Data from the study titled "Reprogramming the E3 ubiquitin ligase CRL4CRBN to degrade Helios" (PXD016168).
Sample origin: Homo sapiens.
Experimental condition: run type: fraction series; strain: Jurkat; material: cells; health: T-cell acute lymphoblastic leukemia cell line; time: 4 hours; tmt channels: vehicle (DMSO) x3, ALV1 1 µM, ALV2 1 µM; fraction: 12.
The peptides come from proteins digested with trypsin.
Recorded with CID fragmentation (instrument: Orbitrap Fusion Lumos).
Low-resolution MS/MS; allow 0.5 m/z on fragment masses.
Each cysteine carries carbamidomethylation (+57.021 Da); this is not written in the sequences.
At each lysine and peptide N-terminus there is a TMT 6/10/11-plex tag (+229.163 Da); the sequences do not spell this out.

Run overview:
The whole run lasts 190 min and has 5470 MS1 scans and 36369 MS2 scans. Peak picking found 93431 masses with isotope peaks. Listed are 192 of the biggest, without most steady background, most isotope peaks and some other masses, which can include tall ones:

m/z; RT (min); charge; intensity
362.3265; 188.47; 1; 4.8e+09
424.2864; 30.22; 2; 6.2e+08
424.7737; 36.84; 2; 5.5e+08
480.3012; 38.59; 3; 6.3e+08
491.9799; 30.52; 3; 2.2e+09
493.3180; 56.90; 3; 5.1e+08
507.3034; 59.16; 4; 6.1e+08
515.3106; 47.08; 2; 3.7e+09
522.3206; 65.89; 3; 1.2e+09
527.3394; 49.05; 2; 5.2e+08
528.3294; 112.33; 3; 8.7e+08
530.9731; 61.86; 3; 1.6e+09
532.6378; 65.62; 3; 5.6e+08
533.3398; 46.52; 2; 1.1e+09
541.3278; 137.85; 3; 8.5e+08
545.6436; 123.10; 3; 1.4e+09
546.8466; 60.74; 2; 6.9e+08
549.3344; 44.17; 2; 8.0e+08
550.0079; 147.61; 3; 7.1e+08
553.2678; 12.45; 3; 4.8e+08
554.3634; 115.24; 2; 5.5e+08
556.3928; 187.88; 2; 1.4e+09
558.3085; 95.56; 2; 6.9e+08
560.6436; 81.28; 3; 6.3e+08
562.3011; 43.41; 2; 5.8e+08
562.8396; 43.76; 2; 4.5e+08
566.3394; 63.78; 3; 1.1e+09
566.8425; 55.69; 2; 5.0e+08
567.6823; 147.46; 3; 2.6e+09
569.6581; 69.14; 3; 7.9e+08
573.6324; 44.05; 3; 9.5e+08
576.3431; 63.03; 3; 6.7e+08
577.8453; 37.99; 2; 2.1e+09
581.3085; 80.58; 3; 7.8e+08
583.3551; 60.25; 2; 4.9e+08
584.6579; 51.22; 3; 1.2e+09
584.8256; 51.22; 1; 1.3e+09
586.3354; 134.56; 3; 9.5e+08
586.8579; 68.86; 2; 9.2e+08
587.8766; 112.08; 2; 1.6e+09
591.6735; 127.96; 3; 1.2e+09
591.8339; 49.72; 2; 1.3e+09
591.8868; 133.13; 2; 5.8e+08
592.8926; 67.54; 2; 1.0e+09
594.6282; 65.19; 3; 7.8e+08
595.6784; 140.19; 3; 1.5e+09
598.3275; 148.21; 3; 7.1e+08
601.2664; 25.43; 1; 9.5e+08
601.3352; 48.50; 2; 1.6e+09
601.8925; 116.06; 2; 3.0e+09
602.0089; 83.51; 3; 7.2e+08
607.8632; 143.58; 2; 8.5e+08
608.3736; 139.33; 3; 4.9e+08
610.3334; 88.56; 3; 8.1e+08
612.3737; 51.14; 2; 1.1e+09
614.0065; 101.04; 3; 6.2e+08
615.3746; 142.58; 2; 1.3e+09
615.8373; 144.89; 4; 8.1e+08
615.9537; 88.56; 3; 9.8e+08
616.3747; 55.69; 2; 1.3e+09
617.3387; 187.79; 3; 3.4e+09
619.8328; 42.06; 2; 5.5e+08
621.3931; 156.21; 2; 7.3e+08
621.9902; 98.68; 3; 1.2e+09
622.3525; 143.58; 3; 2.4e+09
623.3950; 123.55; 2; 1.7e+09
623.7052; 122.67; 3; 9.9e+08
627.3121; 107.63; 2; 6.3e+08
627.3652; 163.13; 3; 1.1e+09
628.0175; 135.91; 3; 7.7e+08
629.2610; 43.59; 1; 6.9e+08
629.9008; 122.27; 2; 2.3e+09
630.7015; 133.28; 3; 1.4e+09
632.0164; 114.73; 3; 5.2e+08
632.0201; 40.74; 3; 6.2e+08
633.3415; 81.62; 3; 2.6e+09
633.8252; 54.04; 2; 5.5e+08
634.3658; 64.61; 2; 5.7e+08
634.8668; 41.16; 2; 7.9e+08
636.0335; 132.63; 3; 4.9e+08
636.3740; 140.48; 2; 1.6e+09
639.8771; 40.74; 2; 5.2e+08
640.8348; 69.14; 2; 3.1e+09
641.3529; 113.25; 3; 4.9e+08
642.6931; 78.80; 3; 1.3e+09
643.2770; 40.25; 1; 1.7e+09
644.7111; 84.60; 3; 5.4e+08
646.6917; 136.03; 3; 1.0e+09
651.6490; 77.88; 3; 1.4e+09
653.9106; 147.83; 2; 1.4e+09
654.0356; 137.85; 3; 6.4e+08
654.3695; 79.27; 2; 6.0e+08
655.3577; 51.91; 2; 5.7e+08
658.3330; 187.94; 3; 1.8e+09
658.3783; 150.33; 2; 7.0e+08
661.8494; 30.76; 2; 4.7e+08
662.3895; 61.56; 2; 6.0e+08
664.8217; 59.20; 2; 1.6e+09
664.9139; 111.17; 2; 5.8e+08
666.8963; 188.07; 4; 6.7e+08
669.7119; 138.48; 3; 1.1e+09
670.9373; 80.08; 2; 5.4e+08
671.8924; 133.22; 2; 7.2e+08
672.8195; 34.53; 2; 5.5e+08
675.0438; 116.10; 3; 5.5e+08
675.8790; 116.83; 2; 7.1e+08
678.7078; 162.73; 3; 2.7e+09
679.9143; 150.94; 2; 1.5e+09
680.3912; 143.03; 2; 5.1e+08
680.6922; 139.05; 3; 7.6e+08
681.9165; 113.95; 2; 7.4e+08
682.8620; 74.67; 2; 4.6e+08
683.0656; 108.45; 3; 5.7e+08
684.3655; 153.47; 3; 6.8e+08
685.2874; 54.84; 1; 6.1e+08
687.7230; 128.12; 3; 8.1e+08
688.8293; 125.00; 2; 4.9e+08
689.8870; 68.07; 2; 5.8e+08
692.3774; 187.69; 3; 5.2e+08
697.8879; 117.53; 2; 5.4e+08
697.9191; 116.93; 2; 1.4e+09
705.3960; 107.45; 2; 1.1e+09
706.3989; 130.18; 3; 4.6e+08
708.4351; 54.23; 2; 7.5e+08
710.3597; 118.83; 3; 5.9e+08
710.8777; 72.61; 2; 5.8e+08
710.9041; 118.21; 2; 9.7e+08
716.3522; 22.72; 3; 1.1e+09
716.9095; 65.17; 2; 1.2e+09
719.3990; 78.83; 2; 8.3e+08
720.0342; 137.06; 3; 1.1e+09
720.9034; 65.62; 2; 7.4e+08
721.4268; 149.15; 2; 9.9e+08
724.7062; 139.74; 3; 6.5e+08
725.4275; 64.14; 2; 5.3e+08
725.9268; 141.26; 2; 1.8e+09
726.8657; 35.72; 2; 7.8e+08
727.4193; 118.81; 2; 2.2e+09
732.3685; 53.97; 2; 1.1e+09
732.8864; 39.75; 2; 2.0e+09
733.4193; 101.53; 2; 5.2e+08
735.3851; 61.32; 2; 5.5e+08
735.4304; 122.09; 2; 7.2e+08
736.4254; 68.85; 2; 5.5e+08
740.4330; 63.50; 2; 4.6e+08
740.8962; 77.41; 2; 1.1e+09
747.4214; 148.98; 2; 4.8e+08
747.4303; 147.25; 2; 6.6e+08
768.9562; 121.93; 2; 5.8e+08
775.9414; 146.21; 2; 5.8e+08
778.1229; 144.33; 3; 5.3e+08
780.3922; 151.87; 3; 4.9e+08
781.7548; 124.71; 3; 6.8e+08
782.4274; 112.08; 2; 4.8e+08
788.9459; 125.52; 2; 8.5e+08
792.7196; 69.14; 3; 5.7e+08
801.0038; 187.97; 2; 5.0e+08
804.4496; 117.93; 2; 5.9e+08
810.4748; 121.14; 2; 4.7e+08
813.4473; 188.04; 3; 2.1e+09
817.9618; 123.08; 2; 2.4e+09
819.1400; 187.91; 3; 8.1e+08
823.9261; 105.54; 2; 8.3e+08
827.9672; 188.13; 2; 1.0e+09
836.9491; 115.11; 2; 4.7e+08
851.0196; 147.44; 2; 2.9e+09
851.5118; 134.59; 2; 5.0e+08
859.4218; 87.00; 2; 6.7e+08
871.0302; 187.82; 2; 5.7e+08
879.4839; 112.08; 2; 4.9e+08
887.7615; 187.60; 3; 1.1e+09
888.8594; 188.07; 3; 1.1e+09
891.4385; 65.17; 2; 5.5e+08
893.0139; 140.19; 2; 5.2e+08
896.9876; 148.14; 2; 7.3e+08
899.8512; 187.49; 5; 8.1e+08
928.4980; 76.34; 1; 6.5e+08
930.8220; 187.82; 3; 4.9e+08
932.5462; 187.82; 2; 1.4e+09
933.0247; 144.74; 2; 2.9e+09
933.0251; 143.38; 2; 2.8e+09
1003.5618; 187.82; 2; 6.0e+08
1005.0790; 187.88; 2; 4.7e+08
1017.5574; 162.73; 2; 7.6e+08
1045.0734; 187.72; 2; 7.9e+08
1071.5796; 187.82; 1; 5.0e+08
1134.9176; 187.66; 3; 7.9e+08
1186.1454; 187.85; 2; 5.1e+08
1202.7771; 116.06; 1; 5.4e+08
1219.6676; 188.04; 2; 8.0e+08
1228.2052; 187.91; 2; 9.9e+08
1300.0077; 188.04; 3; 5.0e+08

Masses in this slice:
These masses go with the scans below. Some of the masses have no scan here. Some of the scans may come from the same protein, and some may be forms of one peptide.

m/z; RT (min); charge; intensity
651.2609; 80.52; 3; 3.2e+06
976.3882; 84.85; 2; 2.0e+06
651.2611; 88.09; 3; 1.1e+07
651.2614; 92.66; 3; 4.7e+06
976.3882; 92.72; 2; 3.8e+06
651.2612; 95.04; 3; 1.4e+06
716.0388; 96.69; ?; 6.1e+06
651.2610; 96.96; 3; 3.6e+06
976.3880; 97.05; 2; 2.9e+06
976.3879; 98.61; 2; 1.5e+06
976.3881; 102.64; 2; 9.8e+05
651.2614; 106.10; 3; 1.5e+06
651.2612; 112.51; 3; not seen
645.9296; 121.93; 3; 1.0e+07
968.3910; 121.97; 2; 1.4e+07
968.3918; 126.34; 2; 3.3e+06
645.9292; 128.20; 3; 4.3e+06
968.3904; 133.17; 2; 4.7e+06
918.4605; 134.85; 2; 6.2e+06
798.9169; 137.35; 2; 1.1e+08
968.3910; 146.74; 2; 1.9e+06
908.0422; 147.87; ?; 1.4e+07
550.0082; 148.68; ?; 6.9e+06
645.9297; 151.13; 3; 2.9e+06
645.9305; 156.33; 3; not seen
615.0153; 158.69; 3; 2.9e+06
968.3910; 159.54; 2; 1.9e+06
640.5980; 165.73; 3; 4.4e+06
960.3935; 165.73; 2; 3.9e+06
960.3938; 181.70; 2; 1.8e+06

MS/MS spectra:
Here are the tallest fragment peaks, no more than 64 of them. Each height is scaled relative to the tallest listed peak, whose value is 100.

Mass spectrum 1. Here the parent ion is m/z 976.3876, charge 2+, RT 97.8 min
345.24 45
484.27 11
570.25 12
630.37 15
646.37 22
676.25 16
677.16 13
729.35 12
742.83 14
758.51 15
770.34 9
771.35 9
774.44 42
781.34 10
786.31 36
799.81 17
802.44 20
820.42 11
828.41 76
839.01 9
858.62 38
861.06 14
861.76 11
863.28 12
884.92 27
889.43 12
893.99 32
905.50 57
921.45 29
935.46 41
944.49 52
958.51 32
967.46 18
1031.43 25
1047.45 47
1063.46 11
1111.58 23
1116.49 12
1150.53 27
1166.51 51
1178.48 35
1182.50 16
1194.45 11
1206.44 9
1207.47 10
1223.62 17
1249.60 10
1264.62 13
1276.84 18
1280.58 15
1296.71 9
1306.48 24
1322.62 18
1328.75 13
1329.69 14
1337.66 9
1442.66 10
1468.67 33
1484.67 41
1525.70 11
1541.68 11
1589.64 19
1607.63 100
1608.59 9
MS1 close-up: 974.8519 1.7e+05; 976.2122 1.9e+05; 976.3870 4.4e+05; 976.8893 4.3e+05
Peak annotations: [(1607.63, "y18+"), (1166.51, "b10+"), (345.24, "b1+"), (1484.67, "b14+"), (786.31, "y9+"), (1589.64, "y18-H2O+"), (967.46, "p-H2O++"), (1322.62, "y15+"), (1223.62, "b11+"), (630.37, "b4+"), (758.51, "b6+"), (1280.58, "b12+"), (889.43, "b7+"), (729.35, "y8+"), (1063.46, "y12+"), (1541.68, "b15+"), (1194.45, "y13+"), (1608.59, "y18+ isotope"), (1337.66, "b13+")]
Proposed peptides:
1. DPGMGAMGGM(+31.99)GGGM(+15.99)GGGMF | tentative, 40%
2. DPGM(+15.99)GAMGGM(+31.99)GGGMGGGMF | speculative, 35%
3. DPGMGAM(+31.99)GGMGGGMGGGM(+15.99)F | speculative, 5%
Source protein: 60 kDa heat shock protein, mitochondrial (HSPD1, P10809)

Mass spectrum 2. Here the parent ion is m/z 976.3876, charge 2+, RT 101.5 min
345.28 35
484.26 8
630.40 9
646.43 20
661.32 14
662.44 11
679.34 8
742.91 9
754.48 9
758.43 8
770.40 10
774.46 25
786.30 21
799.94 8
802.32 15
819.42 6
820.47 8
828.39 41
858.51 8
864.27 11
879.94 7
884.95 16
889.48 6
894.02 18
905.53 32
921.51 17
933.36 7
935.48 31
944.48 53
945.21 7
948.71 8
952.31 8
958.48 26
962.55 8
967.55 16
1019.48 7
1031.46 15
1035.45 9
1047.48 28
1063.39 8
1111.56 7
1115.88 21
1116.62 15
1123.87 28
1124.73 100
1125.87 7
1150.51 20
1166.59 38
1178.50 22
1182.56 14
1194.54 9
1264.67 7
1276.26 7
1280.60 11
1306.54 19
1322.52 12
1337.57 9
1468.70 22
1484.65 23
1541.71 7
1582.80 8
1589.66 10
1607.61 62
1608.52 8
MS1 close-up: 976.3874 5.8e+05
Peak annotations: [(1607.61, "y18+"), (944.48, "b8-H2O+"), (345.28, "b1+"), (905.53, "b7+"), (1047.48, "y12+"), (774.46, "b6+"), (1484.65, "b14+"), (1178.50, "y13+"), (646.43, "b4+"), (1150.51, "b10+"), (1306.54, "y15+"), (967.55, "p-H2O++"), (802.32, "y9+"), (1589.66, "y18-H2O+"), (1608.52, "y18+ isotope"), (962.55, "b8+"), (1264.67, "b12+"), (1541.71, "b15+"), (1019.48, "b9+"), (933.36, "y10+")]
Proposed peptides:
1. DPGM(+15.99)GAMGGMGGGM(+31.99)GGGMF | good, 85%
Source protein: 60 kDa heat shock protein, mitochondrial (HSPD1, P10809)

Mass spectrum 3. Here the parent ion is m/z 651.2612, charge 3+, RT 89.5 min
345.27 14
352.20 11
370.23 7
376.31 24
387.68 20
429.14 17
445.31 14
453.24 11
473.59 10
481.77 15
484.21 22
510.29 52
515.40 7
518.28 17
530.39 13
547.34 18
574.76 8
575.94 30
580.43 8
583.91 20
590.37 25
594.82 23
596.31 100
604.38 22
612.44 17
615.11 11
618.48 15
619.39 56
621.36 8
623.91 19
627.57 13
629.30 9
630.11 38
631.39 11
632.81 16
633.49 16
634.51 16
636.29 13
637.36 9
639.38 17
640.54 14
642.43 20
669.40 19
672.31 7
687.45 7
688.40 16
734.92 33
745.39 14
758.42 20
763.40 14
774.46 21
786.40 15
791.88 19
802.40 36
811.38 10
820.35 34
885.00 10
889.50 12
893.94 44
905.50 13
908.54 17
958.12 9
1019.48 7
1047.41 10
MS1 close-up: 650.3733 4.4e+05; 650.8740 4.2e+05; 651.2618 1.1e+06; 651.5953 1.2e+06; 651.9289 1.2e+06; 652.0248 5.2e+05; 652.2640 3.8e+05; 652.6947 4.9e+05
Peak annotations: [(893.94, "b18++"), (630.11, "b4+"), (820.35, "b17++"), (734.92, "b14++"), (484.21, "y5+"), (583.91, "b10++"), (758.42, "b6+"), (669.40, "b13++ or b5-H2O+"), (791.88, "b16++"), (612.44, "b11++ or b4-H2O+"), (786.40, "y9+"), (763.40, "b15++"), (345.27, "b1+"), (889.50, "b7+"), (615.11, "y6+"), (352.20, "y3-H2O+"), (574.76, "b10-H2O++"), (687.45, "b5+"), (672.31, "y7+"), (370.23, "y3+")]
Proposed peptides:
1. DPGMGAMGGM(+31.99)GGGMGGGM(+15.99)F | speculative, 30%
Source protein: 60 kDa heat shock protein, mitochondrial (HSPD1, P10809), if the peptide is right

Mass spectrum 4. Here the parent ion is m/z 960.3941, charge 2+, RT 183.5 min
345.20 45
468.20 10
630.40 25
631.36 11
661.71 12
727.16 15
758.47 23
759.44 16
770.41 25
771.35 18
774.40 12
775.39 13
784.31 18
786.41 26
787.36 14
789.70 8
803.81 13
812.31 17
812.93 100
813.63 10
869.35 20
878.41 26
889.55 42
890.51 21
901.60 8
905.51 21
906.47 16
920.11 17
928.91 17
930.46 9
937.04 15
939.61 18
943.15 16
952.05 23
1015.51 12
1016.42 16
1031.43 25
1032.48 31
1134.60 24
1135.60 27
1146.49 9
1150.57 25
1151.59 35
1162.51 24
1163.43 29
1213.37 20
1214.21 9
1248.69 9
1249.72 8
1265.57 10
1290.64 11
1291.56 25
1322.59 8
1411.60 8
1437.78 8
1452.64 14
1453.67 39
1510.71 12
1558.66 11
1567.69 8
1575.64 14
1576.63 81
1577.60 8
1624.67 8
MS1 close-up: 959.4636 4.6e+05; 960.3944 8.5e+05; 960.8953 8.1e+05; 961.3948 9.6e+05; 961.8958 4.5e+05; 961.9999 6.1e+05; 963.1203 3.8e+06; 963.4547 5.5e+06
Peak annotations: [(345.20, "b1+"), (889.55, "b7+"), (786.41, "y9+"), (1031.43, "y12+"), (630.40, "b4+"), (1162.51, "y13+"), (1134.60, "b10+"), (758.47, "b6+"), (890.51, "b7+ isotope"), (787.36, "y9+ isotope"), (1575.64, "y18+"), (1452.64, "b14+"), (1290.64, "y15+"), (631.36, "b4+ isotope"), (468.20, "y5+"), (1248.69, "b12+"), (1249.72, "b12+ isotope")]
Proposed peptides:
1. DPGMGAMGGMGGGM(+15.99)GGGMF | speculative, 35%
2. DPGMGAM(+15.99)GGMGGGMGGGMF | speculative, 30%
3. DPGMGAMGGM(+15.99)GGGMGGGMF | speculative, 15%
Source protein: 60 kDa heat shock protein, mitochondrial (HSPD1, P10809)

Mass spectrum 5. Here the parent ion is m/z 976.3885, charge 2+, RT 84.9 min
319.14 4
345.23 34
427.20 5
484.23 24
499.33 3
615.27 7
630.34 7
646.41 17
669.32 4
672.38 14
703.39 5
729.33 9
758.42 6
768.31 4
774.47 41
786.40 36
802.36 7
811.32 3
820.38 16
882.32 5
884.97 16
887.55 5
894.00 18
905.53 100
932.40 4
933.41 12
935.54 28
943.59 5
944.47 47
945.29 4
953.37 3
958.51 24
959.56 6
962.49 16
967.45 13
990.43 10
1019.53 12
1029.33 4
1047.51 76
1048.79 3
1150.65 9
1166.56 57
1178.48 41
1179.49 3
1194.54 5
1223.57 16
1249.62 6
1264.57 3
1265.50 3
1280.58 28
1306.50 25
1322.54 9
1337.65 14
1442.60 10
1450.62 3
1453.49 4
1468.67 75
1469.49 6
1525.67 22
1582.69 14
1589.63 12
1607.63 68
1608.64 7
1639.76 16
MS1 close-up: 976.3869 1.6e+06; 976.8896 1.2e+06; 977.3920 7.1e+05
Peak annotations: [(1468.67, "b14+"), (1607.63, "y18+"), (1166.56, "b10+"), (786.40, "y9+"), (345.23, "b1+"), (1280.58, "b12+"), (484.23, "y5+"), (1525.67, "b15+"), (1639.76, "b17+"), (1223.57, "b11+"), (1582.69, "b16+"), (1337.65, "b13+"), (672.38, "y7+"), (967.45, "p-H2O++"), (1589.63, "y18-H2O+"), (1322.54, "y15+"), (729.33, "y8+"), (630.34, "b4+"), (615.27, "y6+"), (1608.64, "y18+ isotope"), (758.42, "b6+"), (1469.49, "b14+ isotope"), (1194.54, "y13+"), (427.20, "y4+"), (1453.49, "y16+"), (669.32, "b5-H2O+"), (768.31, "y9-H2O+"), (1450.62, "b14-H2O+"), (499.33, "b3+")]
Proposed peptides:
1. DPGMGAM(+31.99)GGMGGGMGGGM(+15.99)F | fair, 80%
2. DPGMGAMGGM(+31.99)GGGMGGGM(+15.99)F | speculative, 5%
Source protein: 60 kDa heat shock protein, mitochondrial (HSPD1, P10809)

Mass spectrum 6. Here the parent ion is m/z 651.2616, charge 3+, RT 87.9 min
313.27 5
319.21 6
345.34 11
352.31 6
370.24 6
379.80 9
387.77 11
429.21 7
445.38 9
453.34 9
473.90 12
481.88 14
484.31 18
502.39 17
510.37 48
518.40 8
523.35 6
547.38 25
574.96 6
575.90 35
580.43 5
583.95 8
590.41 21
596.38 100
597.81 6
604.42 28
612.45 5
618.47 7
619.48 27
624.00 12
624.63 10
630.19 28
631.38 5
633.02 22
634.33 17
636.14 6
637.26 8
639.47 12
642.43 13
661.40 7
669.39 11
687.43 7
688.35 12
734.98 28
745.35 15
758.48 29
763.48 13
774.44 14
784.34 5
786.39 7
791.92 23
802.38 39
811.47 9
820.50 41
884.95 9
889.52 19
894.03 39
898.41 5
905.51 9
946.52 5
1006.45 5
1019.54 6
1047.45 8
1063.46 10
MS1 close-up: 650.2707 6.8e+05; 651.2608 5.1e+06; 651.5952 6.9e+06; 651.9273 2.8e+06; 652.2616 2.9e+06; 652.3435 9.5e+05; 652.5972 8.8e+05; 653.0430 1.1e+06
Peak annotations: [(820.50, "b17++"), (894.03, "b18++"), (758.48, "b6+"), (734.98, "b14++"), (791.92, "b16++"), (889.52, "b7+"), (484.31, "y5+"), (502.39, "b9++"), (763.48, "b15++"), (345.34, "b1+"), (669.39, "b13++ or b5-H2O+"), (1063.46, "y12+"), (811.47, "b17-H2O++"), (884.95, "b18-H2O++"), (583.95, "b10++"), (786.39, "y9+"), (687.43, "b5+"), (352.31, "y3-H2O+"), (370.24, "y3+"), (574.96, "b10-H2O++"), (313.27, "y2+"), (946.52, "b8+"), (1006.45, "y11+")]
Proposed peptides:
1. DPGMGAMGGM(+31.99)GGGMGGGM(+15.99)F | speculative, 30%
2. DPGMGAMGGMGGGM(+31.99)GGGM(+15.99)F | speculative, 5%
Source protein: 60 kDa heat shock protein, mitochondrial (HSPD1, P10809), if the peptide is right

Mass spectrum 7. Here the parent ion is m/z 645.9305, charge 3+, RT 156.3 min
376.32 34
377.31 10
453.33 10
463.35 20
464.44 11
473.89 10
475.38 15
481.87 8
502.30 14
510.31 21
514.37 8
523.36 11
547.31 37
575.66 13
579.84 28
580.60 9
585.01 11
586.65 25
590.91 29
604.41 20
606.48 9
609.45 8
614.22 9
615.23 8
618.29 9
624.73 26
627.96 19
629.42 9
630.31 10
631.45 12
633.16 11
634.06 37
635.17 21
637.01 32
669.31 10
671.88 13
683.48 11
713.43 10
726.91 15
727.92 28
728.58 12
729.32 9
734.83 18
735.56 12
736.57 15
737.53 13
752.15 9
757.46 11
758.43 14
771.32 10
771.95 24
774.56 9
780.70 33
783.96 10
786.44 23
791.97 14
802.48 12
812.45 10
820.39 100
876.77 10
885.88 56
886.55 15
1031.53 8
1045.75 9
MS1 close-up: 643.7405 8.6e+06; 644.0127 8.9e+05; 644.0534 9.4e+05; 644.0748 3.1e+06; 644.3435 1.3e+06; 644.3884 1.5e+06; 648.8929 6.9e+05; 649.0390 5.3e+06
Compared with scan 2, the neutral mass is about 15.99 Da lighter. Shifted by that mass: scan 2's b4+ to 630.31, b6+ to 758.43, y9+ to 786.44.
Peak annotations: [(820.39, "b17++"), (885.88, "b18++"), (786.44, "y9+"), (510.31, "b9++"), (604.41, "b11++"), (734.83, "b14++"), (758.43, "b6+"), (791.97, "b16++"), (575.66, "b10++"), (630.31, "b4+"), (669.31, "b5-H2O+"), (729.32, "y8+")]
Proposed peptides:
1. DPGMGAM(+15.99)GGMGGGM(+15.99)GGGMF | fair, 65%
2. DPGMGAMGGM(+15.99)GGGM(+15.99)GGGMF | speculative, 10%
3. DPGMGAM(+15.99)GGMGGGMGGGM(+15.99)F | speculative, 5%
4. DPGM(+15.99)GAMGGMGGGM(+15.99)GGGMF | speculative, 5%
Source protein: 60 kDa heat shock protein, mitochondrial (HSPD1, P10809)

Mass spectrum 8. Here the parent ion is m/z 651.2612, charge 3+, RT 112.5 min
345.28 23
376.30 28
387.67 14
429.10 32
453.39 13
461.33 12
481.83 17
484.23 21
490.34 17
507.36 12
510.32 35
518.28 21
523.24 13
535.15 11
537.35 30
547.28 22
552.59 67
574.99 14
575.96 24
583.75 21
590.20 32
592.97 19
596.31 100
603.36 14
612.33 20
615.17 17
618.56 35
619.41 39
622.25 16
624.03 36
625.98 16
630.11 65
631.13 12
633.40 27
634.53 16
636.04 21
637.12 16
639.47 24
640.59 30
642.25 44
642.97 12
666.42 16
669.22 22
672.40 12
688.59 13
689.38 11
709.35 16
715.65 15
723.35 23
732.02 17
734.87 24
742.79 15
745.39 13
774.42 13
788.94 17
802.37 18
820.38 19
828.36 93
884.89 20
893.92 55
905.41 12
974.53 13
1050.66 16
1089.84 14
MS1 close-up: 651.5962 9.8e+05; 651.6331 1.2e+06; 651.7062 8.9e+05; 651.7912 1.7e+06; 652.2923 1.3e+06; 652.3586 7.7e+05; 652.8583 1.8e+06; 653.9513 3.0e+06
Peak annotations: [(828.36, "b17++"), (893.92, "b18++"), (624.03, "b12-H2O++"), (510.32, "b9++"), (575.96, "b10++"), (345.28, "b1+"), (802.37, "y9+"), (742.79, "b14++"), (745.39, "y8+"), (774.42, "b6+"), (905.41, "b7+")]
Proposed peptides:
1. DPGM(+15.99)GAMGGMGGGM(+31.99)GGGMF | speculative, 35%
Source protein: 60 kDa heat shock protein, mitochondrial (HSPD1, P10809), if the peptide is right

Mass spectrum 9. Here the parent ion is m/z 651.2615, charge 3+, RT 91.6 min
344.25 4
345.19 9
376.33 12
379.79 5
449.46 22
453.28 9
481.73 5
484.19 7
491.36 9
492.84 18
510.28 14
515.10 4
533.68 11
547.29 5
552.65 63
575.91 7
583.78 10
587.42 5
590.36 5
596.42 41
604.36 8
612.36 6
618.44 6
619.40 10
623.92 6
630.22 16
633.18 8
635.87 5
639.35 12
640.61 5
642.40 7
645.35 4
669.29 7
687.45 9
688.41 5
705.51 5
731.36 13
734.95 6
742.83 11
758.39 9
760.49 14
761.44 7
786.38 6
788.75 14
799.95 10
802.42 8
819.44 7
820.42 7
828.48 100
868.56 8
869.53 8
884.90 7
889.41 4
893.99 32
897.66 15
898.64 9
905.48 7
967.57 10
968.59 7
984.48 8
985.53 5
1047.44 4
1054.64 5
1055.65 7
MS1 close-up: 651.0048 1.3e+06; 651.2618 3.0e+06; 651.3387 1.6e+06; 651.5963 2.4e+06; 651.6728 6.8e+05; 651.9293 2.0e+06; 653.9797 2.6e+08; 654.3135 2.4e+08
Peak annotations: [(828.48, "b17++"), (893.99, "b18++"), (630.22, "b4+"), (510.28, "b9++"), (742.83, "b14++"), (799.95, "b16++"), (345.19, "b1+"), (758.39, "b6+"), (687.45, "b5+"), (802.42, "y9+"), (604.36, "b11++"), (575.91, "b10++"), (669.29, "b5-H2O+"), (905.48, "b7+"), (612.36, "b4-H2O+"), (1047.44, "y12+")]
Proposed peptides:
1. DPGMGAM(+15.99)GGMGGGM(+31.99)GGGMF | speculative, 35%
Source protein: 60 kDa heat shock protein, mitochondrial (HSPD1, P10809), if the peptide is right

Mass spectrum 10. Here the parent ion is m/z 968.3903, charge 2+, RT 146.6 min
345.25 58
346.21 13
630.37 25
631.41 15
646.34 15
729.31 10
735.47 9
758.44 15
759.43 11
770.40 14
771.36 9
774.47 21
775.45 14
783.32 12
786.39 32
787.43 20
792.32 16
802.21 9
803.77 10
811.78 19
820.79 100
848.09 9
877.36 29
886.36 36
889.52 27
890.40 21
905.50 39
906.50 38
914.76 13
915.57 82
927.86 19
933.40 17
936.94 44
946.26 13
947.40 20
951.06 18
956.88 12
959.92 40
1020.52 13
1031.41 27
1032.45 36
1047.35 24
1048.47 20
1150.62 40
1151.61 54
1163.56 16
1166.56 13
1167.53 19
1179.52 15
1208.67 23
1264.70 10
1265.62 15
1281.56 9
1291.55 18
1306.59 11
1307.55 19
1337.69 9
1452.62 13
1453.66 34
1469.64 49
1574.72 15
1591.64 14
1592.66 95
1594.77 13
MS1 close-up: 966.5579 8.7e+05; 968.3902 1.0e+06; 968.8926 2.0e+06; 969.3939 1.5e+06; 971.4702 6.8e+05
Against scan 2, this peptide measures about 15.99 Da lighter. Recurring here: that scan's b1+, b10+, b12+, y10+, y12+ and y15+. Shifted by that mass: that scan's b4+ to 630.37, b6+ to 758.44, b7+ to 889.52, y9+ to 786.39, y18+ to 1591.64.
Peak annotations: [(345.25, "b1+"), (1150.62, "b10+"), (786.39, "y9+"), (889.52, "b7+"), (630.37, "b4+"), (1047.35, "y12+"), (787.43, "y9+ isotope"), (1048.47, "y12+ isotope"), (933.40, "y10+"), (758.44, "b6+"), (1591.64, "y18+"), (1452.62, "b14+"), (1306.59, "y15+"), (729.31, "y8+"), (1264.70, "b12+")]
Proposed peptides:
1. DPGMGAMGGM(+15.99)GGGMGGGM(+15.99)F | tentative, 60%
2. DPGMGAMGGM(+15.99)GGGM(+15.99)GGGMF | speculative, 20%
3. DPGMGAM(+15.99)GGMGGGMGGGM(+15.99)F | speculative, 10%
Source protein: 60 kDa heat shock protein, mitochondrial (HSPD1, P10809)

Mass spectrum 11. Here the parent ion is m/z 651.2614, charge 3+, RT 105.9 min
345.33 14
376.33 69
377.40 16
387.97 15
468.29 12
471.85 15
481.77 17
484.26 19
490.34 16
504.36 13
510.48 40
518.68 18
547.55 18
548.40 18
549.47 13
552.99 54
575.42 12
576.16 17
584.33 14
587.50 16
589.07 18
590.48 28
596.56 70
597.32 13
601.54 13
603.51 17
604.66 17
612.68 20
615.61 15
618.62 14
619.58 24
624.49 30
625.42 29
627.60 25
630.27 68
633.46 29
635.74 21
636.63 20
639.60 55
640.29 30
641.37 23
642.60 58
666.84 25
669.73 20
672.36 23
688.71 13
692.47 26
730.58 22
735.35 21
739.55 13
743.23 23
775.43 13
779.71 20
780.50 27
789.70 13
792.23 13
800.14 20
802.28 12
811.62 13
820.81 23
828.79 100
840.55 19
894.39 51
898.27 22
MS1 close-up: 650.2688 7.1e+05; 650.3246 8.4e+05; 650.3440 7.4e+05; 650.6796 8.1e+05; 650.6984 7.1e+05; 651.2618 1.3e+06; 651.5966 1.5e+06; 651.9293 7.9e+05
Peak annotations: [(828.79, "b17++"), (630.27, "b4+"), (510.48, "b9++"), (345.33, "b1+"), (468.29, "y5+"), (802.28, "y9+")]
Proposed peptides:
1. DPGMGAM(+15.99)GGMGGGM(+31.99)GGGMF | speculative, 25%
2. DPGM(+15.99)GAMGGMGGGM(+31.99)GGGMF | speculative, 5%
Source protein: 60 kDa heat shock protein, mitochondrial (HSPD1, P10809), if the peptide is right

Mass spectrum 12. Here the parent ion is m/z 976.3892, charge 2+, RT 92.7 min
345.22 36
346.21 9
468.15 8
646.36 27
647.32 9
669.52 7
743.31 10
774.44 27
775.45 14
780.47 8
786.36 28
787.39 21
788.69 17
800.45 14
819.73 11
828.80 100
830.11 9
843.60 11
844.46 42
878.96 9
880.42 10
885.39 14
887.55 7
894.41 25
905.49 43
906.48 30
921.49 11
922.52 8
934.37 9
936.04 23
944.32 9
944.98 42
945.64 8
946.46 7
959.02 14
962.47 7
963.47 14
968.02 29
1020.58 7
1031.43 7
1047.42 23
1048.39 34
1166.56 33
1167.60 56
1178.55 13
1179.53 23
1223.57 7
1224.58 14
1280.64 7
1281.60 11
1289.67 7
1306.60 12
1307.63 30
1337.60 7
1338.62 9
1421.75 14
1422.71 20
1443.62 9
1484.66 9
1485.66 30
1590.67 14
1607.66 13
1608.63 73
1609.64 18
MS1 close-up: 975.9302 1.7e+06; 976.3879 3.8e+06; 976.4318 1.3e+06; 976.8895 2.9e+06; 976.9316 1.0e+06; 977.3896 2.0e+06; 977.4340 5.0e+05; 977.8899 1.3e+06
Peak annotations: [(345.22, "b1+"), (1166.56, "b10+"), (786.36, "y9+"), (1607.66, "y18+"), (921.49, "b7+"), (1484.66, "b14+"), (468.15, "y5+"), (1031.43, "y12+"), (1337.60, "b13+"), (669.52, "b5-H2O+"), (1280.64, "b12+"), (1223.57, "b11+")]
Proposed peptides:
1. DPGMGAM(+31.99)GGMGGGM(+15.99)GGGMF | speculative, 20%
2. DPGM(+31.99)GAMGGMGGGM(+15.99)GGGMF | speculative, 15%
Source protein: 60 kDa heat shock protein, mitochondrial (HSPD1, P10809), if the peptide is right

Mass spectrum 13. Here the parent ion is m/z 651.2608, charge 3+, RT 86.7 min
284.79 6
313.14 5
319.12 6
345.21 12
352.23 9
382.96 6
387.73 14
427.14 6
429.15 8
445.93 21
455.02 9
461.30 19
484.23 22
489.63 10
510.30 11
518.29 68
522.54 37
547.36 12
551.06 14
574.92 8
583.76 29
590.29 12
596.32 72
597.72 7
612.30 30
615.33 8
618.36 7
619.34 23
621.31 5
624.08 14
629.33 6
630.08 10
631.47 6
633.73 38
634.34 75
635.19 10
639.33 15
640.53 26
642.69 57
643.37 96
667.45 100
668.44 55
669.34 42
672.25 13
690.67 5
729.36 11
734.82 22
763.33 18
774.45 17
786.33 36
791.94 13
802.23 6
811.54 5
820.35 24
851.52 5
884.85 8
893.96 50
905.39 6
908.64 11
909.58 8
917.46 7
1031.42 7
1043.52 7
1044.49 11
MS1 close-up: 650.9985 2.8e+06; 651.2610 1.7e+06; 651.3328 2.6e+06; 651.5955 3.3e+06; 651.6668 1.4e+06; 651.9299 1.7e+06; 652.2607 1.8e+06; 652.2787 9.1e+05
Peak annotations: [(518.29, "b9++"), (893.96, "b18++"), (786.33, "y9+"), (612.30, "b11++"), (583.76, "b10++"), (820.35, "b17++"), (484.23, "y5+"), (734.82, "b14++"), (763.33, "b15++"), (791.94, "b16++"), (672.25, "y7+"), (345.21, "b1+"), (729.36, "y8+"), (574.92, "b10-H2O++"), (615.33, "y6+"), (884.85, "b18-H2O++"), (1031.42, "y12+"), (917.46, "y10+"), (427.14, "y4+"), (313.14, "y2+"), (811.54, "b17-H2O++")]
Proposed peptides:
1. DPGMGAM(+31.99)GGMGGGMGGGM(+15.99)F | speculative, 25%
2. DPGM(+31.99)GAMGGMGGGMGGGM(+15.99)F | speculative, 10%
Source protein: 60 kDa heat shock protein, mitochondrial (HSPD1, P10809), if the peptide is right

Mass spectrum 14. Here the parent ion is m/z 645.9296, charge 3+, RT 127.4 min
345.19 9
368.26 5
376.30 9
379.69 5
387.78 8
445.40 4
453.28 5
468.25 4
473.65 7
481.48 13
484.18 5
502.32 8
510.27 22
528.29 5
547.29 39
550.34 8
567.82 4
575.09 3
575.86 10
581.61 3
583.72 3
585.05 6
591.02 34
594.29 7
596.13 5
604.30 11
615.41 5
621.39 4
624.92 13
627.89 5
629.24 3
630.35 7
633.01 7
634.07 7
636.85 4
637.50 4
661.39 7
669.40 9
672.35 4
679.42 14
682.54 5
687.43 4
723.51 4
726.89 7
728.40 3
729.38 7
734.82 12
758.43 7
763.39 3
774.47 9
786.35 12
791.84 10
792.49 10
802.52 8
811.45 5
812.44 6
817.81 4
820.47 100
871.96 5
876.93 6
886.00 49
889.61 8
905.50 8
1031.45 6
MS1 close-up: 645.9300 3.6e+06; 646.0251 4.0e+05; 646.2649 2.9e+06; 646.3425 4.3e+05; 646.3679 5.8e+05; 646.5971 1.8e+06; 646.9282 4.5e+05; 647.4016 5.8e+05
Compared with scan 2, the neutral mass is about 15.99 Da lighter. Recurring here: that scan's b1+ and b7+. Shifted by that mass: scan 2's b4+ to 630.35, b6+ to 758.43, y9+ to 786.35, y12+ to 1031.45.
Peak annotations: [(820.47, "b17++"), (886.00, "b18++"), (510.27, "b9++"), (734.82, "b14++"), (786.35, "y9+"), (604.30, "b11++"), (575.86, "b10++"), (791.84, "b16++"), (669.40, "b5-H2O+"), (345.19, "b1+"), (905.50, "b7+"), (758.43, "b6+"), (630.35, "b4+"), (729.38, "y8+"), (1031.45, "y12+"), (615.41, "y6+"), (468.25, "y5+"), (672.35, "y7+"), (687.43, "b5+")]
Proposed peptides:
1. DPGMGAM(+15.99)GGMGGGM(+15.99)GGGMF | fair, 75%
2. DPGM(+15.99)GAMGGMGGGM(+15.99)GGGMF | speculative, 5%
3. DPGMGAMGGM(+15.99)GGGM(+15.99)GGGMF | speculative, 5%
Source protein: 60 kDa heat shock protein, mitochondrial (HSPD1, P10809)

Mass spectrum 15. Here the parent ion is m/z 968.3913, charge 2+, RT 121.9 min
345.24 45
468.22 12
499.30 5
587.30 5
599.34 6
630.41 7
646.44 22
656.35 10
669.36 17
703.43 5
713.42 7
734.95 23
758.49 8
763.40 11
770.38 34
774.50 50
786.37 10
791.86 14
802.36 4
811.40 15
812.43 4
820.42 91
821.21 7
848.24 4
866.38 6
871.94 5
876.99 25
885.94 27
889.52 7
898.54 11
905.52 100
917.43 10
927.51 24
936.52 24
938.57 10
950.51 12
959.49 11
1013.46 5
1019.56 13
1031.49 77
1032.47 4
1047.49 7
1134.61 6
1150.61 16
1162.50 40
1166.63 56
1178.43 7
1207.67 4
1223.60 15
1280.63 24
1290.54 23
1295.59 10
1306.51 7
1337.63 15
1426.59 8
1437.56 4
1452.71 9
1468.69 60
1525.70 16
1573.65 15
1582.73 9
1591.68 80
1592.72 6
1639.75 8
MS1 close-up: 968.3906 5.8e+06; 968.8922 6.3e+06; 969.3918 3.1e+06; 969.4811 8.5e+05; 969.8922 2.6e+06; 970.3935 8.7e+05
Relative to scan 2, the neutral mass is about 15.99 Da lighter. Shared peaks include scan 2's b1+, b4+, b6+, b7+ and b9+. Moved by the same mass: scan 2's b14+ to 1468.69, b15+ to 1525.70, y10+ to 917.43, y12+ to 1031.49, y13+ to 1162.50.
Peak annotations: [(905.52, "b7+"), (1591.68, "y18+"), (1031.49, "y12+"), (1468.69, "b14+"), (1166.63, "b10+"), (774.50, "b6+"), (345.24, "b1+"), (1162.50, "y13+"), (770.38, "y9+"), (1280.63, "b12+"), (1290.54, "y15+"), (646.44, "b4+"), (1525.70, "b15+"), (1573.65, "y18-H2O+"), (1223.60, "b11+"), (1337.63, "b13+"), (1019.56, "b9+"), (468.22, "y5+"), (959.49, "p-H2O++"), (917.43, "y10+"), (656.35, "y7+"), (1582.73, "b16+"), (1639.75, "b17+"), (713.42, "y8+"), (599.34, "y6+"), (1592.72, "y18+ isotope"), (1013.46, "y12-H2O+"), (499.30, "b3+"), (703.43, "b5+"), (1032.47, "y12+ isotope"), (1437.56, "y16+")]
Proposed peptides:
1. DPGM(+15.99)GAMGGM(+15.99)GGGMGGGMF | good, 95%
Source protein: 60 kDa heat shock protein, mitochondrial (HSPD1, P10809)

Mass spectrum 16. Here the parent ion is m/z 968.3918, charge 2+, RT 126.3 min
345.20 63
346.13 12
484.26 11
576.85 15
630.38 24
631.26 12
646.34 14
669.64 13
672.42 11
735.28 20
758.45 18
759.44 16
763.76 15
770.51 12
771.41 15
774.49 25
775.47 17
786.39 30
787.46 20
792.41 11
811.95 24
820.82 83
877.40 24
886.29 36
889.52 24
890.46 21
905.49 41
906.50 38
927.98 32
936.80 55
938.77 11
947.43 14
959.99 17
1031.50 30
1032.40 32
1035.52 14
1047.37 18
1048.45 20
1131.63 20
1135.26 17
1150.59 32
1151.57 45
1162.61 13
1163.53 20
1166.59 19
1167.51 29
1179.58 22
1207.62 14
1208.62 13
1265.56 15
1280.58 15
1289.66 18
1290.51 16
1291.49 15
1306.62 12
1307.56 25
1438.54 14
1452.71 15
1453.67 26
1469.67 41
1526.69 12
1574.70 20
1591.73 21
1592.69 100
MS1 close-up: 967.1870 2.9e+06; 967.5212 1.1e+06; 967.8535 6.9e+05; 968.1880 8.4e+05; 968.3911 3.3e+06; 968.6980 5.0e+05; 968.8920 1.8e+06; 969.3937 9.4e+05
Peak annotations: [(345.20, "b1+"), (905.49, "b7+"), (1150.59, "b10+"), (1031.50, "y12+"), (786.39, "y9+"), (774.49, "b6+"), (877.40, "a7+"), (1179.58, "a11+"), (1591.73, "y18+"), (787.46, "y9+ isotope"), (1290.51, "y15+"), (1291.49, "y15+ isotope"), (1452.71, "b14+"), (1207.62, "b11+"), (646.34, "b4+"), (1208.62, "b11+ isotope"), (1162.61, "y13+"), (672.42, "y7+"), (484.26, "y5+")]
Proposed peptides:
1. DPGM(+15.99)GAMGGMGGGMGGGM(+15.99)F | speculative, 35%
2. DPGMGAM(+15.99)GGMGGGMGGGM(+15.99)F | speculative, 30%
3. DPGMGAMGGM(+15.99)GGGMGGGM(+15.99)F | speculative, 10%
4. DPGM(+15.99)GAMGGMGGGM(+15.99)GGGMF | speculative, 5%
Source protein: 60 kDa heat shock protein, mitochondrial (HSPD1, P10809), if the peptide is right

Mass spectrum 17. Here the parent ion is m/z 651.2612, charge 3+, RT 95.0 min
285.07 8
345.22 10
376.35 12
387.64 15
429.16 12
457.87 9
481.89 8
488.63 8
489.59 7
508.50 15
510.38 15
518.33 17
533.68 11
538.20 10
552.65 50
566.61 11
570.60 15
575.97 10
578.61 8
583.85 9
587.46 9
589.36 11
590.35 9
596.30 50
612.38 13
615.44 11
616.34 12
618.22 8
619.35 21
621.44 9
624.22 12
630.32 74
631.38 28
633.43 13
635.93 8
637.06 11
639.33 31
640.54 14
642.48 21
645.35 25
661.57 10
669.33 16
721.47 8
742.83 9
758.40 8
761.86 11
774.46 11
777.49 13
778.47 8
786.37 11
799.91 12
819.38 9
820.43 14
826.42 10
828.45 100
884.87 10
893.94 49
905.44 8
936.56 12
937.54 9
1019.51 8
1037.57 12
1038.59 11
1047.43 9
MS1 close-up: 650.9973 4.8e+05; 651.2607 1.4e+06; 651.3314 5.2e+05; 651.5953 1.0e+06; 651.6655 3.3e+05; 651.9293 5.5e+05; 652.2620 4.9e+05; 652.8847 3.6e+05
Peak annotations: [(828.45, "b17++"), (630.32, "b4+"), (893.94, "b18++"), (645.35, "p-H2O+++"), (669.33, "b5-H2O+"), (510.38, "b9++"), (612.38, "b4-H2O+"), (799.91, "b16++"), (345.22, "b1+"), (575.97, "b10++"), (661.57, "b13++"), (742.83, "b14++"), (1047.43, "y12+"), (1019.51, "b9+"), (481.89, "b8++"), (905.44, "b7+"), (758.40, "b6+")]
Proposed peptides:
1. DPGMGAM(+15.99)GGMGGGM(+31.99)GGGMF | speculative, 20%
2. DPGM(+15.99)GAMGGMGGGM(+31.99)GGGMF | speculative, 15%
Source protein: 60 kDa heat shock protein, mitochondrial (HSPD1, P10809), if the peptide is right

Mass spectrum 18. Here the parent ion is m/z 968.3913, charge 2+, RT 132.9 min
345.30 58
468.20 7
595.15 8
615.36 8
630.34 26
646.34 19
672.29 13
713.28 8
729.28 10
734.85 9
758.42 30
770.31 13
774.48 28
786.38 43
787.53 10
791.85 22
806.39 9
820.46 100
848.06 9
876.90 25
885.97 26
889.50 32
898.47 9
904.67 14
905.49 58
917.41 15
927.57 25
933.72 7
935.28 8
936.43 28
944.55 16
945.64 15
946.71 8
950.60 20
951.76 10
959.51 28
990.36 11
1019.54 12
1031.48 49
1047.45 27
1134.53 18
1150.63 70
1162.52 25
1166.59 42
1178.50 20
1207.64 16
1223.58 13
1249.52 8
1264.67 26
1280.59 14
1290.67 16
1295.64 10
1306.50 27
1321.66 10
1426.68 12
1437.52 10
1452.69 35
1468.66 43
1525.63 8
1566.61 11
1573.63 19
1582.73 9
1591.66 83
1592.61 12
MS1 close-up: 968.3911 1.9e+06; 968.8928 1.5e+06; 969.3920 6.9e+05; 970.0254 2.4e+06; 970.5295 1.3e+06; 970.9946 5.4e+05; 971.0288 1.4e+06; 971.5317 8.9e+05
The same precursor as scan 15, but 11 min later. A modification may sit on another residue here, which would move the fragments between the two sites. The peaks in common include that scan's b14+, b15+, b16+, y5+, y10+, y12+, y16+ and y18+.
Peak annotations: [(1591.66, "y18+"), (1150.63, "b10+"), (345.30, "b1+"), (905.49, "b7+"), (1031.48, "y12+"), (786.38, "y9+"), (1468.66, "b14+"), (758.42, "b6+"), (959.51, "p-H2O++"), (1306.50, "y15+"), (630.34, "b4+"), (1264.67, "b12+"), (1178.50, "y13+"), (1573.63, "y18-H2O+"), (944.55, "b8-H2O+"), (1207.64, "b11+"), (917.41, "y10+"), (672.29, "y7+"), (1019.54, "b9+"), (1592.61, "y18+ isotope"), (729.28, "y8+"), (1437.52, "y16+"), (1321.66, "b13+"), (787.53, "y9+ isotope"), (1582.73, "b16+"), (1249.52, "y14+"), (1525.63, "b15+"), (615.36, "y6+"), (468.20, "y5+")]
Proposed peptides:
1. DPGMGAM(+15.99)GGMGGGM(+15.99)GGGMF | fair, 70%
2. DPGM(+15.99)GAMGGMGGGM(+15.99)GGGMF | speculative, 20%
Source protein: 60 kDa heat shock protein, mitochondrial (HSPD1, P10809)

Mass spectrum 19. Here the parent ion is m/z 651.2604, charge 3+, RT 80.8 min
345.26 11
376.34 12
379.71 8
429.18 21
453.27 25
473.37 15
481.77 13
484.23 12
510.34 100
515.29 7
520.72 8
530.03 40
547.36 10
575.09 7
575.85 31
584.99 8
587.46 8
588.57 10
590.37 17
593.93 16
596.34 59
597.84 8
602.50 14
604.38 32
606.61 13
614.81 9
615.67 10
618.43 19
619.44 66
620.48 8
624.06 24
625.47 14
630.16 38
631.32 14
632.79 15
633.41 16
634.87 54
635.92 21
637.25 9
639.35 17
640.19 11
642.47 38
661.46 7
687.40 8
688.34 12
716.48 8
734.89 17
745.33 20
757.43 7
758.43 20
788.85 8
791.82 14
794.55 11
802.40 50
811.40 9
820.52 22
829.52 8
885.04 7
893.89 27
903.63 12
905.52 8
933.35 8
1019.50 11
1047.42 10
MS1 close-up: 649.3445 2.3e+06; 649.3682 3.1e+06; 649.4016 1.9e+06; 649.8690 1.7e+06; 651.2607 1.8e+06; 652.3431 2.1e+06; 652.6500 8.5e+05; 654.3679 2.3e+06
Peak annotations: [(510.34, "b9++"), (802.40, "y9+"), (630.16, "b4+"), (604.38, "b11++"), (575.85, "b10++"), (893.89, "b18++"), (745.33, "y8+"), (758.43, "b6+"), (632.79, "b12++"), (688.34, "y7+"), (1019.50, "b9+"), (345.26, "b1+"), (1047.42, "y12+"), (933.35, "y10+"), (687.40, "b5+"), (905.52, "b7+"), (515.29, "y12-H2O++"), (885.04, "b18-H2O++"), (661.46, "b13++")]
Proposed peptides:
1. DPGMGAM(+15.99)GGMGGGM(+31.99)GGGMF | speculative, 25%
2. DPGMGAM(+15.99)GGMGGGMGGGM(+31.99)F | speculative, 15%
Source protein: 60 kDa heat shock protein, mitochondrial (HSPD1, P10809), if the peptide is right

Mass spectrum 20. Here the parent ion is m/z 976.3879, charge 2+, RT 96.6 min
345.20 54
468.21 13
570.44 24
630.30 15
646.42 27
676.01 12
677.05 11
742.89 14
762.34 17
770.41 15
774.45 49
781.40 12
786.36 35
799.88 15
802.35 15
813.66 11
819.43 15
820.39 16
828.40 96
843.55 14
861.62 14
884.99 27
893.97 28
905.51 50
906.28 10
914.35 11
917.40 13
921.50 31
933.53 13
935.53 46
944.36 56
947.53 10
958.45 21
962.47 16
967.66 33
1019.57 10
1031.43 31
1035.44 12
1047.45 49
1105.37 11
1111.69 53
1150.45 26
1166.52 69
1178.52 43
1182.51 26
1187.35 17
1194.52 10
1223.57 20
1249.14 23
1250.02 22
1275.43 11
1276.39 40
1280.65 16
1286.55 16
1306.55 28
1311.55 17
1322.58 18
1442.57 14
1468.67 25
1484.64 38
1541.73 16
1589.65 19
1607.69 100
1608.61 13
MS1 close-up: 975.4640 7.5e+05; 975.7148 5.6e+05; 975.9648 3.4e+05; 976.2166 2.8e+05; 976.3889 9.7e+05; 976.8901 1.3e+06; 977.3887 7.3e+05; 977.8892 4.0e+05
Same precursor as scan 2, but 5 min earlier. A modification may sit on another residue here, which would move the fragments between the two sites. The peaks in common include scan 2's b1+, b14+, b15+ and y18+.
Peak annotations: [(1607.69, "y18+"), (1166.52, "b10+"), (345.20, "b1+"), (1484.64, "b14+"), (786.36, "y9+"), (967.66, "p-H2O++"), (921.50, "b7+"), (1031.43, "y12+"), (1223.57, "b11+"), (1589.65, "y18-H2O+"), (1322.58, "y15+"), (1541.73, "b15+"), (1280.65, "b12+"), (630.30, "b4+"), (1608.61, "y18+ isotope"), (468.21, "y5+"), (917.40, "y10+"), (1035.44, "b9+"), (1194.52, "y13+")]
Proposed peptides:
1. DPGMGAM(+31.99)GGMGGGM(+15.99)GGGMF | good, 85%
Source protein: 60 kDa heat shock protein, mitochondrial (HSPD1, P10809)

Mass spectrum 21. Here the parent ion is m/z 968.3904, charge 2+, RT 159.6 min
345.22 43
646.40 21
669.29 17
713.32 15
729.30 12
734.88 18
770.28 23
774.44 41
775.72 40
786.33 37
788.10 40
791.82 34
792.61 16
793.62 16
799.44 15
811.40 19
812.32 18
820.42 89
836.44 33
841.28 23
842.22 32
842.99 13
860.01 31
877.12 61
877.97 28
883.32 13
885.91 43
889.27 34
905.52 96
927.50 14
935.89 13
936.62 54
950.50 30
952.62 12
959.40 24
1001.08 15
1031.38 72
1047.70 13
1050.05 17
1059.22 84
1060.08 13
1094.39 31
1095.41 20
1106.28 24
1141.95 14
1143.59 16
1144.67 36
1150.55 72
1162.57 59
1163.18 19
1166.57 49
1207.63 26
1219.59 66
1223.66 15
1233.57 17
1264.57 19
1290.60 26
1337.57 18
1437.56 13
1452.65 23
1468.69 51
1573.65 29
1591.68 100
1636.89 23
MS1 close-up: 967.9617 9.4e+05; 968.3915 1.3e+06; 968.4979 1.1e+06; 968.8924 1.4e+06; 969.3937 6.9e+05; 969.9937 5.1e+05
Same precursor as scan 15, but 38 min later. A modification may sit on another residue here, which would move the fragments between the two sites. Recurring here: that scan's b6+, b7+, b14+, y12+, y13+, y15+, y16+ and y18+.
Peak annotations: [(1591.68, "y18+"), (905.52, "b7+"), (1150.55, "b10+"), (1031.38, "y12+"), (1162.57, "y13+"), (1468.69, "b14+"), (345.22, "b1+"), (774.44, "b6+"), (786.33, "y9+"), (1573.65, "y18-H2O+"), (1290.60, "y15+"), (1207.63, "b11+"), (959.40, "p-H2O++"), (646.40, "b4+"), (1264.57, "b12+"), (1233.57, "y14+"), (1437.56, "y16+"), (729.30, "y8+")]
Proposed peptides:
1. DPGM(+15.99)GAMGGMGGGM(+15.99)GGGMF | fair, 65%
2. DPGM(+15.99)GAMGGM(+15.99)GGGMGGGMF | speculative, 30%
Source protein: 60 kDa heat shock protein, mitochondrial (HSPD1, P10809)

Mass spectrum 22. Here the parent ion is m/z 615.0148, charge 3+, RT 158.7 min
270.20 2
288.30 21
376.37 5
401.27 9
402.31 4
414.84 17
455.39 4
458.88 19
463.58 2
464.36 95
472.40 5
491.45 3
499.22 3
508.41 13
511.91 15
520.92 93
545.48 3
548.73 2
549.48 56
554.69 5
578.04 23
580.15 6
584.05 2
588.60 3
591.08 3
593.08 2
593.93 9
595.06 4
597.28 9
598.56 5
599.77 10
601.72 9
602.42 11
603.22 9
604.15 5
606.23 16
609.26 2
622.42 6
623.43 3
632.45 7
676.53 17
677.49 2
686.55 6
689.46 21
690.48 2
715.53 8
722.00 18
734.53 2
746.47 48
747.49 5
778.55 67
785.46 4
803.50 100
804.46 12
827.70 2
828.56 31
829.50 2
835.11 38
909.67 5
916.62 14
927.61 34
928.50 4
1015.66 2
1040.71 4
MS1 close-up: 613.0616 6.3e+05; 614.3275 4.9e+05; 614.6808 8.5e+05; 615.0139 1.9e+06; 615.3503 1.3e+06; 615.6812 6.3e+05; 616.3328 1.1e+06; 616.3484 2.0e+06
Peak annotations: [(803.50, "y8+"), (464.36, "b7++"), (520.92, "b8++"), (778.55, "b14++"), (549.48, "b9++"), (746.47, "y7+"), (835.11, "b15++"), (927.61, "b7+"), (828.56, "b6+"), (578.04, "b10++"), (689.46, "y6+"), (288.30, "y2+"), (458.88, "y9++"), (722.00, "b13++"), (414.84, "b6++"), (606.23, "b11++"), (511.91, "b8-H2O++"), (916.62, "y9+"), (508.41, "y10++"), (804.46, "y8+ isotope"), (401.27, "y3+"), (715.53, "b5+"), (632.45, "y5+"), (686.55, "b12++"), (472.40, "y4+"), (747.49, "y7+ isotope"), (909.67, "b7-H2O+"), (455.39, "y4-NH3+"), (928.50, "b7+ isotope"), (1040.71, "b8+"), (1015.66, "y10+"), (829.50, "b6+ isotope"), (690.48, "y6+ isotope")]
Proposed peptides:
1. AVEEGIVLGGGCALLR | firm, 99%
Source protein: 60 kDa heat shock protein, mitochondrial (HSPD1, P10809)

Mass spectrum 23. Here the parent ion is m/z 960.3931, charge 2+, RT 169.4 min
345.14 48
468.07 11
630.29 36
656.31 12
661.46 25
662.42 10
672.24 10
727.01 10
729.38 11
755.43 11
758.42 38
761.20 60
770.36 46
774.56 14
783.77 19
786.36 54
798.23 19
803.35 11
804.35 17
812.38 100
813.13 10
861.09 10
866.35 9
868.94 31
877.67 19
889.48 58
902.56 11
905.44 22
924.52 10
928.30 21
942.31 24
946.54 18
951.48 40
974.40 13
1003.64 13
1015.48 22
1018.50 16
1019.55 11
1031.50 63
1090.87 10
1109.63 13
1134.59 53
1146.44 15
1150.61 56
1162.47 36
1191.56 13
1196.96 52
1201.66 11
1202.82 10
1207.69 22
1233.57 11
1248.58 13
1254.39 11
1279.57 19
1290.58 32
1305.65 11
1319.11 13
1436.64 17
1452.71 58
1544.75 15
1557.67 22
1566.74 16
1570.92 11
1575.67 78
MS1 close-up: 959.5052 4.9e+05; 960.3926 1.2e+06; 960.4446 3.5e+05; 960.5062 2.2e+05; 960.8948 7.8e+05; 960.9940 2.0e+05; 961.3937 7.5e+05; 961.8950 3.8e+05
Compared with scan 15, this peptide measures about 16.00 Da lighter. The peaks in common include that scan's b1+, y12+, y13+ and y15+. Moved by the same mass: that scan's b4+ to 630.29, b6+ to 758.42, b7+ to 889.48, b9+ to 1003.64, b14+ to 1452.71.
Peak annotations: [(1575.67, "y18+"), (1031.50, "y12+"), (1452.71, "b14+"), (889.48, "b7+"), (786.36, "y9+"), (1134.59, "b10+"), (345.14, "b1+"), (951.48, "p-H2O++"), (758.42, "b6+"), (630.29, "b4+"), (1162.47, "y13+"), (1290.58, "y15+"), (1557.67, "y18-H2O+"), (946.54, "b8+"), (1566.74, "b16+"), (974.40, "y11+"), (1248.58, "b12+"), (1191.56, "b11+"), (1003.64, "b9+"), (729.38, "y8+"), (1305.65, "b13+"), (1233.57, "y14+"), (672.24, "y7+")]
Proposed peptides:
1. DPGMGAMGGMGGGM(+15.99)GGGMF | good, 90%
Source protein: 60 kDa heat shock protein, mitochondrial (HSPD1, P10809)

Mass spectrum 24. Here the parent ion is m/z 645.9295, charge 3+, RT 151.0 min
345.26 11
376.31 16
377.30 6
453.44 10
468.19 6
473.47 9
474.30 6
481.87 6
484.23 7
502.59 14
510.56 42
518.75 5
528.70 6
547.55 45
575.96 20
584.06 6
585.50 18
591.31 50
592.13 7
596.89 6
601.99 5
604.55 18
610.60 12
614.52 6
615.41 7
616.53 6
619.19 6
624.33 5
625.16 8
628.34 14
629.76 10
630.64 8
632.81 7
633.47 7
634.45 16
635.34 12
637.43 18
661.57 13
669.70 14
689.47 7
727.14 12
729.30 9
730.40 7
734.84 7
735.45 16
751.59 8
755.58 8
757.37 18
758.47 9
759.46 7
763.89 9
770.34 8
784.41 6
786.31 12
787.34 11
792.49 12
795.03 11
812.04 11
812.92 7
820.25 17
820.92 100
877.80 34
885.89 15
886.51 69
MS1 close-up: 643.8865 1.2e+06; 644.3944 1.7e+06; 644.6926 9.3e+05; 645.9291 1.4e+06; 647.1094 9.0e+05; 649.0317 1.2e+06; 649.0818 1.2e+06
Against scan 23, the neutral mass is about 16.00 Da heavier. Recurring here: that scan's b1+, y8+ and y9+.
Peak annotations: [(510.56, "b9++"), (575.96, "b10++"), (604.55, "b11++"), (820.25, "b17++"), (885.89, "b18++"), (661.57, "b13++"), (786.31, "y9+"), (345.26, "b1+"), (729.30, "y8+"), (734.84, "b14++"), (615.41, "y6+"), (632.81, "b12++"), (468.19, "y5+")]
Proposed peptides:
1. DPGMGAM(+15.99)GGMGGGM(+15.99)GGGMF | tentative, 50%
2. DPGMGAMGGM(+15.99)GGGM(+15.99)GGGMF | speculative, 15%
3. DPGM(+15.99)GAMGGMGGGM(+15.99)GGGMF | speculative, 10%
4. DPGMGAM(+15.99)GGMGGGMGGGM(+15.99)F | speculative, 10%
Source protein: 60 kDa heat shock protein, mitochondrial (HSPD1, P10809)

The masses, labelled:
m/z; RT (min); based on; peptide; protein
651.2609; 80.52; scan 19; DPGMGAM(+15.99)GGMGGGM(+31.99)GGGMF (only a guess); HSPD1, if the peptide is right
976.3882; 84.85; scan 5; DPGMGAM(+31.99)GGMGGGMGGGM(+15.99)F (site uncertain); HSPD1
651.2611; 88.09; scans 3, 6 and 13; DPGMGAMGGM(+31.99)GGGMGGGM(+15.99)F (only a guess); HSPD1, if the peptide is right
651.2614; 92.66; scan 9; DPGMGAM(+15.99)GGMGGGM(+31.99)GGGMF (only a guess); HSPD1, if the peptide is right
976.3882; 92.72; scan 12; DPGMGAM(+31.99)GGMGGGM(+15.99)GGGMF (only a guess); HSPD1, if the peptide is right
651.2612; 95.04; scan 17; DPGMGAM(+15.99)GGMGGGM(+31.99)GGGMF (only a guess); HSPD1, if the peptide is right
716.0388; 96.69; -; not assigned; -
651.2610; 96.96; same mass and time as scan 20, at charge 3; DPGMGAM(+31.99)GGMGGGM(+15.99)GGGMF; HSPD1
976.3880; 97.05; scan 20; DPGMGAM(+31.99)GGMGGGM(+15.99)GGGMF; HSPD1
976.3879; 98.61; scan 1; DPGMGAMGGM(+31.99)GGGM(+15.99)GGGMF (site uncertain); HSPD1
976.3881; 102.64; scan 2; DPGM(+15.99)GAMGGMGGGM(+31.99)GGGMF; HSPD1
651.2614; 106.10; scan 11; DPGMGAM(+15.99)GGMGGGM(+31.99)GGGMF (only a guess); HSPD1, if the peptide is right
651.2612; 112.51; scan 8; DPGM(+15.99)GAMGGMGGGM(+31.99)GGGMF (only a guess); HSPD1, if the peptide is right
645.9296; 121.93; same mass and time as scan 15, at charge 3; DPGM(+15.99)GAMGGM(+15.99)GGGMGGGMF; HSPD1
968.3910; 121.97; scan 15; DPGM(+15.99)GAMGGM(+15.99)GGGMGGGMF; HSPD1
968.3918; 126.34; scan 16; DPGM(+15.99)GAMGGMGGGMGGGM(+15.99)F (only a guess); HSPD1, if the peptide is right
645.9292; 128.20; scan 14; DPGMGAM(+15.99)GGMGGGM(+15.99)GGGMF (site uncertain); HSPD1
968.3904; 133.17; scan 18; DPGMGAM(+15.99)GGMGGGM(+15.99)GGGMF (site uncertain); HSPD1
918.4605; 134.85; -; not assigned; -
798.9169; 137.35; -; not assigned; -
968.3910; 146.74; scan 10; DPGMGAMGGM(+15.99)GGGMGGGM(+15.99)F (site uncertain); HSPD1
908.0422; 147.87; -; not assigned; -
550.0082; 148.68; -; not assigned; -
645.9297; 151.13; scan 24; DPGMGAM(+15.99)GGMGGGM(+15.99)GGGMF (site uncertain); HSPD1
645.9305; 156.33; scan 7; DPGMGAM(+15.99)GGMGGGM(+15.99)GGGMF (site uncertain); HSPD1
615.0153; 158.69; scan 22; AVEEGIVLGGGCALLR; HSPD1
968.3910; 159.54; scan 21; DPGM(+15.99)GAMGGMGGGM(+15.99)GGGMF (site uncertain); HSPD1
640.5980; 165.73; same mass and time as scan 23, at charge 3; DPGMGAMGGMGGGM(+15.99)GGGMF; HSPD1
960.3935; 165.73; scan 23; DPGMGAMGGMGGGM(+15.99)GGGMF; HSPD1
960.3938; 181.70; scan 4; DPGMGAMGGMGGGM(+15.99)GGGMF (site uncertain); HSPD1

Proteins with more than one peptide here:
- Scans 1, 2, 4, 5, 7, 10, 14, 15, 18, 20, 21, 22, 23 and 24: 2 peptides of 60 kDa heat shock protein, mitochondrial (HSPD1, P10809). These scans cover residues 431-446 and 555-573 of its 573 residues. Scans 3, 6, 8, 9, 11, 12, 13, 16, 17 and 19 may belong here too.